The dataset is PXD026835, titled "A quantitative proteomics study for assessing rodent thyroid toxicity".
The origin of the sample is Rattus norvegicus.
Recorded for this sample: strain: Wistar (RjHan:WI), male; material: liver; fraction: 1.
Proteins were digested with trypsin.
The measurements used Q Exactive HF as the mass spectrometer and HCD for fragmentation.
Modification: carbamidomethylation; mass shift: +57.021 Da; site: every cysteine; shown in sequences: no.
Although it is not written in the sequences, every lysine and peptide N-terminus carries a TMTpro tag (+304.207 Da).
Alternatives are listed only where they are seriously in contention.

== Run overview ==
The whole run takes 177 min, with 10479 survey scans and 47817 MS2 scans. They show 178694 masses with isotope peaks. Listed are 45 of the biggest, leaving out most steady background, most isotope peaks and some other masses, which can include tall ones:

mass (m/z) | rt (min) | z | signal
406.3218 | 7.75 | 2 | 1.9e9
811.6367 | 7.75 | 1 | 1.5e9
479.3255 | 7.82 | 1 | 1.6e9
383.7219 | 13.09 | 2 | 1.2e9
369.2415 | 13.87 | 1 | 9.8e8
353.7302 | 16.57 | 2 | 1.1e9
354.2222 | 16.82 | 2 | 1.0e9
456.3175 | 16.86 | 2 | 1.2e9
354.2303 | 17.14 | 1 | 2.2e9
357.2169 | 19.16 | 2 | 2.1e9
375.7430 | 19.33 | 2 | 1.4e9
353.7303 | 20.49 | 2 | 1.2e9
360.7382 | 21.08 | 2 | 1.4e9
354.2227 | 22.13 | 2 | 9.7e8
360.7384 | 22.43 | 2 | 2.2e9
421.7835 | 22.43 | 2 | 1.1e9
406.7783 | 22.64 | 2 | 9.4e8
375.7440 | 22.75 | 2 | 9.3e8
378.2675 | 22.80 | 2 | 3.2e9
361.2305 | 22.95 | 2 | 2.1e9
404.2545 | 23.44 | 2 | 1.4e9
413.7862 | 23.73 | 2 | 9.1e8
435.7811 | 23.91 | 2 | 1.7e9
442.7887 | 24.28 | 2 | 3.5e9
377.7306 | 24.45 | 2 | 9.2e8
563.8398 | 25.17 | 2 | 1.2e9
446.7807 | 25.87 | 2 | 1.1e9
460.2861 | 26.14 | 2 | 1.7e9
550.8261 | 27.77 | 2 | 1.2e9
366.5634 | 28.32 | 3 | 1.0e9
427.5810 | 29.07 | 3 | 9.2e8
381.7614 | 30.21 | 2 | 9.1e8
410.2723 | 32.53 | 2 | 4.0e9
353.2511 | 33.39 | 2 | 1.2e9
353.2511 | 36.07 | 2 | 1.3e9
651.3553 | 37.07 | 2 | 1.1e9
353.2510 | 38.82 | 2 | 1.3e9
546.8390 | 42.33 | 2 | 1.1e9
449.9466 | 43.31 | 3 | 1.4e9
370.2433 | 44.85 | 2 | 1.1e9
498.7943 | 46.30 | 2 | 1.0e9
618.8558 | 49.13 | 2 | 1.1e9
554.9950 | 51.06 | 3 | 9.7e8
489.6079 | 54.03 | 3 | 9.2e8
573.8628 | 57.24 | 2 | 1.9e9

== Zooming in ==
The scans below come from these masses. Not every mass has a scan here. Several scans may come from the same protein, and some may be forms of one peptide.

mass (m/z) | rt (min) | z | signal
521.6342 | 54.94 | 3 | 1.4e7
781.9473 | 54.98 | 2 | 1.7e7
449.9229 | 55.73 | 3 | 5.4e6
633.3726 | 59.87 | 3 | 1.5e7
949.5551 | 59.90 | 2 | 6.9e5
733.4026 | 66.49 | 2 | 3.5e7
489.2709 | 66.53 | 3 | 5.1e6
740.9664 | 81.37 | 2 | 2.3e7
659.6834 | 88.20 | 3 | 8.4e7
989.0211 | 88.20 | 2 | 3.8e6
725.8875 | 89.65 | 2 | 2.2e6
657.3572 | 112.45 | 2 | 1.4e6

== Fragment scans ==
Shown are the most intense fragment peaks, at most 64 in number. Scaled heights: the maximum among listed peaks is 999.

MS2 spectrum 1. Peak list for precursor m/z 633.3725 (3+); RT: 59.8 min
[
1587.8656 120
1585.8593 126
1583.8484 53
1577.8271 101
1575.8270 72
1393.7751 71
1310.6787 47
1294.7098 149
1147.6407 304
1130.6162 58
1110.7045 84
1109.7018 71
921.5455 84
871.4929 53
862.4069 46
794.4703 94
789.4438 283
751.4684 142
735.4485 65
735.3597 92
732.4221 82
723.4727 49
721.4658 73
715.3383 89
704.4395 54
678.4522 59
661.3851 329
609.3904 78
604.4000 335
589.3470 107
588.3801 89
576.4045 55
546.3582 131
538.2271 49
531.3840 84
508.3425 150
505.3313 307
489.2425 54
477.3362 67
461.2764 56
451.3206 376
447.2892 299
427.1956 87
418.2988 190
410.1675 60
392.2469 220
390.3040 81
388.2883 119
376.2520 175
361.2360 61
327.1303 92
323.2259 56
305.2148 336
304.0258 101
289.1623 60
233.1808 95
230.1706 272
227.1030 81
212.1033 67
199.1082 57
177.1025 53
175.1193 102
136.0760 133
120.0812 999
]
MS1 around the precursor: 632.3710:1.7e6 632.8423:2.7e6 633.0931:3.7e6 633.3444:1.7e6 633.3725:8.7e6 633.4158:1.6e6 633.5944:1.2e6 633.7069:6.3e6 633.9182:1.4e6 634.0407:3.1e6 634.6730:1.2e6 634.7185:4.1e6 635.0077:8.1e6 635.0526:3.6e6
Possible sequences:
- SLVFPEAENRK (very strong)
Annotation:
- 120.0812: Imm-F
- 451.3206: y(1)
- 305.2148: whole tag
- 604.4000: b(3)
- 505.3313: b(2)
- 1147.6407: y(7)
- 392.2469: b(1)
- 1294.7098: y(8)
- 751.4684: b(4)
- 921.5455: y(5)
- 721.4658: y(3)
- 1393.7751: y(9)
- 477.3362: a(2)
- 361.2360: y(3)^2+
- 1130.6162: y(7)-NH3
- 461.2764: y(5)^2+
- 576.4045: a(3)
- 704.4395: y(3)-NH3
- 723.4727: a(4)

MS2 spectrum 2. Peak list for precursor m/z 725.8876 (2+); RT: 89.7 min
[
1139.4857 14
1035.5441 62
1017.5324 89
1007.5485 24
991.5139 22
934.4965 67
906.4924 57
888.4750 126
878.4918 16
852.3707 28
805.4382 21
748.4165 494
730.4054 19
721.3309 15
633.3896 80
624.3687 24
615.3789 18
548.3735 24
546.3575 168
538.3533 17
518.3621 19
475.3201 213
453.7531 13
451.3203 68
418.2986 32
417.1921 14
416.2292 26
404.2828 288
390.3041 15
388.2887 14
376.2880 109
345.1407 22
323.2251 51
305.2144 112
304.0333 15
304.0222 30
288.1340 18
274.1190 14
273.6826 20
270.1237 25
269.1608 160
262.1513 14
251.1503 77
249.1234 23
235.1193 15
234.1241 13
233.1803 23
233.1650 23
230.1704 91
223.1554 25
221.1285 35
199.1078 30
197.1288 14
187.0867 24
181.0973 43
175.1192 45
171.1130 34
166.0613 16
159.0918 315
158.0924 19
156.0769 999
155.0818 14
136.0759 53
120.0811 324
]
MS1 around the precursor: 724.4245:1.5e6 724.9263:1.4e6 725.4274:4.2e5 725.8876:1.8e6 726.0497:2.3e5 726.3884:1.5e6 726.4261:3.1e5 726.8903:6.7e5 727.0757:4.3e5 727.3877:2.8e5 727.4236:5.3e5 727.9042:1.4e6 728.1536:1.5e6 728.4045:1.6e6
Possible sequences:
- VAASDWTFLH (very strong)
Annotation:
- 156.0769: y(1)
- 748.4165: b(5)
- 120.0811: Imm-F
- 159.0918: Imm-W
- 404.2828: b(1)
- 475.3201: b(2)
- 546.3575: b(3)
- 269.1608: y(2)
- 305.2144: whole tag
- 376.2880: a(1)
- 1017.5324: b(7)-H2O
- 633.3896: b(4)
- 251.1503: y(2)-H2O
- 934.4965: b(6)
- 1035.5441: b(7)
- 221.1285: int TF-CO
- 416.2292: y(3)
- 270.1237: int WT-H2O
- 1007.5485: a(7)
- 249.1234: int TF
- 345.1407: int AASD
- 730.4054: b(5)-H2O
- 518.3621: a(3)
- 615.3789: b(4)-H2O
- 288.1340: int WT

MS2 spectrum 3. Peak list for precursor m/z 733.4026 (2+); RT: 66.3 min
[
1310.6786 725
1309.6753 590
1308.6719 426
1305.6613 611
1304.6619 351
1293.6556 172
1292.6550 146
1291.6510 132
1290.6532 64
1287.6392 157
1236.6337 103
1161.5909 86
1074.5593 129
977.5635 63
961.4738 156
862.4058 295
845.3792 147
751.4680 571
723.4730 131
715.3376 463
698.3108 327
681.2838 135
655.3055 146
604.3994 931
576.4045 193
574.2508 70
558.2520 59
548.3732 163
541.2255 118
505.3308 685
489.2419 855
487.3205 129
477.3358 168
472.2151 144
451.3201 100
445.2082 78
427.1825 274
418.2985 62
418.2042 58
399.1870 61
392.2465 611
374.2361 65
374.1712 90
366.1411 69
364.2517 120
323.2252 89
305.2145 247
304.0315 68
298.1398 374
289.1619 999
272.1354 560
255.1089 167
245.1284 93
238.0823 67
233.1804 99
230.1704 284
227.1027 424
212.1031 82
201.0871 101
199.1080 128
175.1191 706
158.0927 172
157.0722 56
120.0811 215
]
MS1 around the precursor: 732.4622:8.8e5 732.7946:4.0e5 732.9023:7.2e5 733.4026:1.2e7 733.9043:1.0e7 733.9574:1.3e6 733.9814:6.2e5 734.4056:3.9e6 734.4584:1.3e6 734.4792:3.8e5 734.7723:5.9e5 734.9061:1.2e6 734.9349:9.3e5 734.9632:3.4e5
Relative to scan 1, this peptide measures about 432.31 Da lighter. The peaks in common include that scan's b(1), b(2), b(3) and b(4). Moved by the same mass: scan 1's y(3) to 289.1619 (y(2) here), y(5) to 489.2419 (y(4) here), y(7) to 715.3376 (y(6) here), y(8) to 862.4058 (y(7) here), y(9) to 961.4738 (y(8) here).
Possible sequences:
- SLVFPEAENR (very strong)
Annotation:
- 289.1619: y(2)
- 604.3994: b(3)
- 489.2419: y(4)
- 175.1191: y(1)
- 505.3308: b(2)
- 392.2465: b(1)
- 751.4680: b(4)
- 272.1354: y(2)-NH3
- 715.3376: y(6)
- 227.1027: int PE
- 298.1398: int PEA
- 698.3108: y(6)-NH3
- 862.4058: y(7)
- 427.1825: int PEAE
- 305.2145: whole tag
- 120.0811: Imm-F
- 576.4045: a(3)
- 158.0927: y(1)-NH3
- 477.3358: a(2)
- 961.4738: y(8)
- 845.3792: y(7)-NH3
- 472.2151: y(4)-NH3
- 723.4730: a(4)
- 1074.5593: y(9)
- 487.3205: b(2)-H2O
- 199.1080: int PE-CO
- 364.2517: a(1)
- 541.2255: int PEAEN
- 201.0871: int EA
- 245.1284: int FP
- 374.1712: int FPE
- 445.2082: int FPEA
- 977.5635: b(6)
- 418.2042: y(3)

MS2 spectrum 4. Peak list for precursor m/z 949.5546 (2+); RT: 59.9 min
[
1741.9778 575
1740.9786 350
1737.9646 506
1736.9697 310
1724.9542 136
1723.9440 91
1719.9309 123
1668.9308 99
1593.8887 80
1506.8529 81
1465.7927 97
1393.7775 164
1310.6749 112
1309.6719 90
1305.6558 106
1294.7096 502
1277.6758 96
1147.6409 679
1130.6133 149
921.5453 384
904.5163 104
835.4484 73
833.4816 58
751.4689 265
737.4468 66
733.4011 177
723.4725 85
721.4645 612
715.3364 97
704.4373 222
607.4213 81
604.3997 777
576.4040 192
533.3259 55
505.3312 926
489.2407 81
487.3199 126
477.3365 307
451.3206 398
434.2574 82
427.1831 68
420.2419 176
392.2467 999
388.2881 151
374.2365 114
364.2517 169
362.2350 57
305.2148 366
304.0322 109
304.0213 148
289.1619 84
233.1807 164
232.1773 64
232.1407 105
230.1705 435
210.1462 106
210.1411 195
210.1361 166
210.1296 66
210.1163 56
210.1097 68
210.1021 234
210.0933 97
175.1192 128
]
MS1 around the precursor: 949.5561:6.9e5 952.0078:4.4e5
Same neutral mass as scan 1, at another charge and at about the same time. Shared peaks include scan 1's b(3), b(4), y(1), y(3), y(5), y(7), y(8) and y(9).
Possible sequences:
- SLVFPEAENRK (very strong)
Annotation:
- 392.2467: b(1)
- 505.3312: b(2)
- 604.3997: b(3)
- 1147.6409: y(7)
- 721.4645: y(3)
- 1294.7096: y(8)
- 451.3206: y(1)
- 921.5453: y(5)
- 305.2148: whole tag
- 477.3365: a(2)
- 751.4689: b(4)
- 704.4373: y(3)-NH3
- 576.4040: a(3)
- 364.2517: a(1)
- 1393.7775: y(9)
- 1130.6133: y(7)-NH3
- 487.3199: b(2)-H2O
- 904.5163: y(5)-NH3
- 1277.6758: y(8)-NH3
- 723.4725: a(4)
- 607.4213: y(2)
- 1506.8529: y(10)
- 427.1831: int PEAE
- 833.4816: y(4)-NH3

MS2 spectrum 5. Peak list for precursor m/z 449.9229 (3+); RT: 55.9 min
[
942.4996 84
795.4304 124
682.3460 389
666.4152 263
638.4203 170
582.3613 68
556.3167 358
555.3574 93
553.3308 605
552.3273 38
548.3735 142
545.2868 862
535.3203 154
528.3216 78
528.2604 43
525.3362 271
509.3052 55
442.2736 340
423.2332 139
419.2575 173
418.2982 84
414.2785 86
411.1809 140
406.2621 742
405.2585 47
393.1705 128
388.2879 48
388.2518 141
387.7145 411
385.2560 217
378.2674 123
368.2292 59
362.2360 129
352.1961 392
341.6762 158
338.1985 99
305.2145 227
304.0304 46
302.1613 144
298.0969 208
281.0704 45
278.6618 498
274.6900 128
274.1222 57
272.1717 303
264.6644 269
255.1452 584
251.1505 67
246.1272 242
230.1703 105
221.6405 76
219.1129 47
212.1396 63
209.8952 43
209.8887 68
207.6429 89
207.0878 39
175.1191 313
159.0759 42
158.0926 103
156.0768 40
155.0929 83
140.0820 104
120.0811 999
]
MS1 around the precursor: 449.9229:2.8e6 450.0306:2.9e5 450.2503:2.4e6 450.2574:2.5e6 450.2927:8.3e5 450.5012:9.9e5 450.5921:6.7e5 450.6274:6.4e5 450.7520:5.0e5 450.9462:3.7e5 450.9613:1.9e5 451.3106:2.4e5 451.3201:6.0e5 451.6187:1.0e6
Possible sequences:
- TFLHCLPR (very strong)
Annotation:
- 120.0811: Imm-F
- 545.2868: y(4)
- 406.2621: b(1)
- 553.3308: b(2)
- 255.1452: y(2)-NH3
- 682.3460: y(5)
- 175.1191: y(1)
- 272.1717: y(2)
- 525.3362: a(2)
- 666.4152: b(3)
- 246.1272: int CL-CO
- 305.2145: whole tag
- 385.2560: y(3)
- 298.0969: int HC
- 638.4203: a(3)
- 341.6762: y(5)^2+
- 535.3203: b(2)-H2O
- 411.1809: int LHC
- 795.4304: y(6)
- 378.2674: a(1)
- 158.0926: y(1)-NH3
- 942.4996: y(7)
- 251.1505: int LH
- 368.2292: y(3)-NH3
- 274.1222: int CL
- 528.2604: y(4)-NH3

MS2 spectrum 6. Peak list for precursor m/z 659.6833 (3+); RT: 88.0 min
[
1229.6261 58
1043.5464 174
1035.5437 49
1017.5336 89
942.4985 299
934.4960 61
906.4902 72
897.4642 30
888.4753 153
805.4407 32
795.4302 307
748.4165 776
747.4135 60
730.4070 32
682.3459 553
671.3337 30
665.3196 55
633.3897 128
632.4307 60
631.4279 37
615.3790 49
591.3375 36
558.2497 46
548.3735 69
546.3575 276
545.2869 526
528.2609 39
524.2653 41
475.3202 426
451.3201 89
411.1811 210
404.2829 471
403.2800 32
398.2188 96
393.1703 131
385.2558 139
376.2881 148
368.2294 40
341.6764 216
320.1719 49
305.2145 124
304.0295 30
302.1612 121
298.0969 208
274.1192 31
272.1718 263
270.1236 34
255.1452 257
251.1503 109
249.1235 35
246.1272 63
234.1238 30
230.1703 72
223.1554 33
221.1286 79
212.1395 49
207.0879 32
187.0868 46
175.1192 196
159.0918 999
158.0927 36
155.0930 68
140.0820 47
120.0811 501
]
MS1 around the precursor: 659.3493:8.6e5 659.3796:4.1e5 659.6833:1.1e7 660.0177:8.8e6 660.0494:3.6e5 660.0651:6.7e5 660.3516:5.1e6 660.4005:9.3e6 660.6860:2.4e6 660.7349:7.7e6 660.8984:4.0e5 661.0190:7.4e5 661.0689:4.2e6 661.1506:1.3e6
Compared with scan 2, this peptide measures about 526.27 Da heavier. Recurring here: scan 2's b(1), b(2), b(3), b(4), b(5), b(6) and b(7). Moved by the same mass: that scan's y(1) to 682.3459 (y(5) here), y(2) to 795.4302 (y(6) here), y(3) to 942.4985 (y(7) here).
Possible sequences:
- VAASDWTFLHCLPR (very strong)
Annotation:
- 159.0918: Imm-W
- 748.4165: b(5)
- 682.3459: y(5)
- 545.2869: y(4)
- 120.0811: Imm-F
- 404.2829: b(1)
- 475.3202: b(2)
- 795.4302: y(6)
- 942.4985: y(7)
- 546.3575: b(3)
- 272.1718: y(2)
- 255.1452: y(2)-NH3
- 341.6764: y(5)^2+
- 411.1811: int LHC
- 298.0969: int HC
- 175.1192: y(1)
- 1043.5464: y(8)
- 376.2881: a(1)
- 385.2558: y(3)
- 633.3897: b(4)
- 305.2145: whole tag
- 251.1503: int LH
- 398.2188: y(6)^2+
- 1017.5336: b(7)-H2O
- 221.1286: int TF-CO
- 934.4960: b(6)
- 1229.6261: y(9)
- 665.3196: y(5)-NH3
- 1035.5437: b(7)
- 615.3790: b(4)-H2O
- 558.2497: int FLHC
- 524.2653: int LHCL
- 368.2294: y(3)-NH3
- 528.2609: y(4)-NH3
- 158.0927: y(1)-NH3
- 249.1235: int TF
- 223.1554: int LH-CO
- 730.4070: b(5)-H2O

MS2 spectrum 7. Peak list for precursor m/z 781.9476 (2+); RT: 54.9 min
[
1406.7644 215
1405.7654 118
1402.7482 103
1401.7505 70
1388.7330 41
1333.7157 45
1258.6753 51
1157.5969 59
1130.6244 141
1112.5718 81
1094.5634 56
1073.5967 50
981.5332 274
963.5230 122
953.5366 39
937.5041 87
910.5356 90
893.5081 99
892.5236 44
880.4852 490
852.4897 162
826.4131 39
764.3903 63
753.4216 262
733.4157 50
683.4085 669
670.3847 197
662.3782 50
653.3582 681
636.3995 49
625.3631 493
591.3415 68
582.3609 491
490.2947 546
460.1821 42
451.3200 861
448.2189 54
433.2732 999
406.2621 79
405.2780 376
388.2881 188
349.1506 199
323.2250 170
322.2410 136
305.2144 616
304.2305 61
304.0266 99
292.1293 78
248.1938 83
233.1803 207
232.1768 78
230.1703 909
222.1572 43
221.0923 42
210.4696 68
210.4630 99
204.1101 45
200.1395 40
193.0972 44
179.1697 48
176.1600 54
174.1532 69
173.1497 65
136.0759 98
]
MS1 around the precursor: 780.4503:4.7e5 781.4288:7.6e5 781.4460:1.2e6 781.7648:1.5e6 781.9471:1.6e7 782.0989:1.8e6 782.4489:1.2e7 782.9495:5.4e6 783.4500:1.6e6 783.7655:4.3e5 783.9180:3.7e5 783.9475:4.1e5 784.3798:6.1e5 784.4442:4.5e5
Possible sequences:
- QGYQVTMK (very strong)
Annotation:
- 433.2732: b(1)
- 451.3200: y(1)
- 653.3582: b(3)
- 683.4085: y(3)
- 305.2144: whole tag
- 490.2947: b(2)
- 625.3631: a(3)
- 582.3609: y(2)
- 880.4852: b(5)
- 405.2780: a(1)
- 981.5332: b(6)
- 349.1506: int GYQ
- 852.4897: a(5)
- 1130.6244: y(7)
- 963.5230: b(6)-H2O
- 893.5081: y(5)-NH3
- 136.0759: Imm-Y
- 910.5356: y(5)
- 1112.5718: b(7)
- 292.1293: int YQ
- 764.3903: b(4)-NH3
- 1094.5634: b(7)-H2O
- 448.2189: int GYQV
- 1073.5967: y(6)
- 193.0972: int GY-CO
- 892.5236: y(5)-H2O
- 221.0923: int GY
- 953.5366: a(6)

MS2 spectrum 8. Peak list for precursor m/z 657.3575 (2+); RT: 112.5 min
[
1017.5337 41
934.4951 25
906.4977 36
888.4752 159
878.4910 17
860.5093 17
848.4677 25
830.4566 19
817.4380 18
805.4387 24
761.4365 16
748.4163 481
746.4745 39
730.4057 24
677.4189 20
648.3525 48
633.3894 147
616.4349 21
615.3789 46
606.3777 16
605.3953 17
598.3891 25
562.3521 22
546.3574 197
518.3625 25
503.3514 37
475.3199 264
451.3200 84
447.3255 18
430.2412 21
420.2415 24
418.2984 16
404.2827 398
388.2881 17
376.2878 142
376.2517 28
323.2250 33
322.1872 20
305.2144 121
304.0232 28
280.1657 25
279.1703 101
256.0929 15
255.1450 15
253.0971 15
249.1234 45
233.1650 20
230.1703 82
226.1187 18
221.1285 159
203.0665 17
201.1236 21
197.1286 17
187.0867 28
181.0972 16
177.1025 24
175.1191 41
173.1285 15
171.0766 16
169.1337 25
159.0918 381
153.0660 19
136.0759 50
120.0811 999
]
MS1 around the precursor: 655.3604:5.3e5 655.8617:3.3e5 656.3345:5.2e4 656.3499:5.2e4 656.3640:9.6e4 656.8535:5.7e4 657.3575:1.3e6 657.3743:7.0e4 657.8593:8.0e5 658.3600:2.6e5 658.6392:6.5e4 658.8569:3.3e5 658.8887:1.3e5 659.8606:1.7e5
Against scan 2, the neutral mass is about 137.06 Da lighter. Recurring here: that scan's b(1), b(2), b(3), b(4), b(5) and b(6). Shifted by that mass: that scan's y(3) to 279.1703 (y(2) here).
Possible sequences:
- VAASDWTFL (very strong)
Annotation:
- 120.0811: Imm-F
- 748.4163: b(5)
- 404.2827: b(1)
- 159.0918: Imm-W
- 475.3199: b(2)
- 546.3574: b(3)
- 221.1285: int TF-CO
- 633.3894: b(4)
- 376.2878: a(1)
- 305.2144: whole tag
- 279.1703: y(2)
- 648.3525: p-H2O^2+
- 615.3789: b(4)-H2O
- 249.1234: int TF
- 1017.5337: b(7)-H2O
- 906.4977: a(6)
- 934.4951: b(6)
- 518.3625: a(3)
- 730.4057: b(5)-H2O
- 447.3255: a(2)
- 203.0665: int SD
- 605.3953: a(4)

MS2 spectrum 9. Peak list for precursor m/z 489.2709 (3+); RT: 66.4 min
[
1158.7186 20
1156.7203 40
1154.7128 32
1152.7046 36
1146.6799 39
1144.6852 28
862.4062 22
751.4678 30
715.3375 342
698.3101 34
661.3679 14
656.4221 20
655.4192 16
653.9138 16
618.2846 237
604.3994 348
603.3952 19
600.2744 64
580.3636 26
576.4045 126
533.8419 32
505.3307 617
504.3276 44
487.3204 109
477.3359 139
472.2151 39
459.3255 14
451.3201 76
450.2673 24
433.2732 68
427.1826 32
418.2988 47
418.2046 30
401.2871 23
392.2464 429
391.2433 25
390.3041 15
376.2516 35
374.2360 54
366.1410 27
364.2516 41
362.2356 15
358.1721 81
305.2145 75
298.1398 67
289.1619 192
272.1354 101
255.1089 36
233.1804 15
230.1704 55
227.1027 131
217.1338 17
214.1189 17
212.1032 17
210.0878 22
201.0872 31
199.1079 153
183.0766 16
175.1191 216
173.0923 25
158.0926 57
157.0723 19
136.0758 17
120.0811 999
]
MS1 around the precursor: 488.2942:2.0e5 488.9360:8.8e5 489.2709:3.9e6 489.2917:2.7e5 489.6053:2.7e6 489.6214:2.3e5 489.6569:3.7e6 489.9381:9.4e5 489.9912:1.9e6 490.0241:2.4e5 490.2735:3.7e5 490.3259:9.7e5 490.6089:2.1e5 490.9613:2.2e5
Same neutral mass as scan 3, at another charge and at about the same time. Recurring here: scan 3's b(2), b(3), b(4), y(1), y(2), y(3), y(6) and y(7).
Possible sequences:
- SLVFPEAENR (very strong)
Annotation:
- 120.0811: Imm-F
- 505.3307: b(2)
- 392.2464: b(1)
- 604.3994: b(3)
- 715.3375: y(6)
- 618.2846: y(5)
- 175.1191: y(1)
- 289.1619: y(2)
- 199.1079: int PE-CO
- 477.3359: a(2)
- 227.1027: int PE
- 576.4045: a(3)
- 487.3204: b(2)-H2O
- 272.1354: y(2)-NH3
- 358.1721: y(6)^2+
- 305.2145: whole tag
- 298.1398: int PEA
- 600.2744: y(5)-H2O
- 158.0926: y(1)-NH3
- 364.2516: a(1)
- 472.2151: y(4)-NH3
- 698.3101: y(6)-NH3
- 427.1826: int PEAE
- 201.0872: int EA
- 418.2046: y(3)
- 751.4678: b(4)
- 173.0923: int EA-CO
- 862.4062: y(7)
- 183.0766: int EA-H2O

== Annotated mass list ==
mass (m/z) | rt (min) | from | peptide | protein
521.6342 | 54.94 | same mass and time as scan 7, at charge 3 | QGYQVTMK | Otc
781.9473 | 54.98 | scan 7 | QGYQVTMK | Otc
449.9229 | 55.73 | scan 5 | TFLHCLPR | Otc
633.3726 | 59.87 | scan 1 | SLVFPEAENRK | Otc
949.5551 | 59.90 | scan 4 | SLVFPEAENRK | Otc
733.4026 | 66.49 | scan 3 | SLVFPEAENR | Otc
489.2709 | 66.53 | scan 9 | SLVFPEAENR | Otc
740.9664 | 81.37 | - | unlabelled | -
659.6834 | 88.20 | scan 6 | VAASDWTFLHCLPR | Otc
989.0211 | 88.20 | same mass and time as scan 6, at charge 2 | VAASDWTFLHCLPR | Otc
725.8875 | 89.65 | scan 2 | VAASDWTFLH | Otc
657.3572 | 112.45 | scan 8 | VAASDWTFL | Otc

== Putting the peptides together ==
- Scans 1, 2, 3, 4, 5, 6, 7, 8 and 9: 7 peptides of Ornithine transcarbamylase, mitochondrial (Otc, P00481). These scans cover residues 282-289, 293-306 and 321-331 of its 354 residues.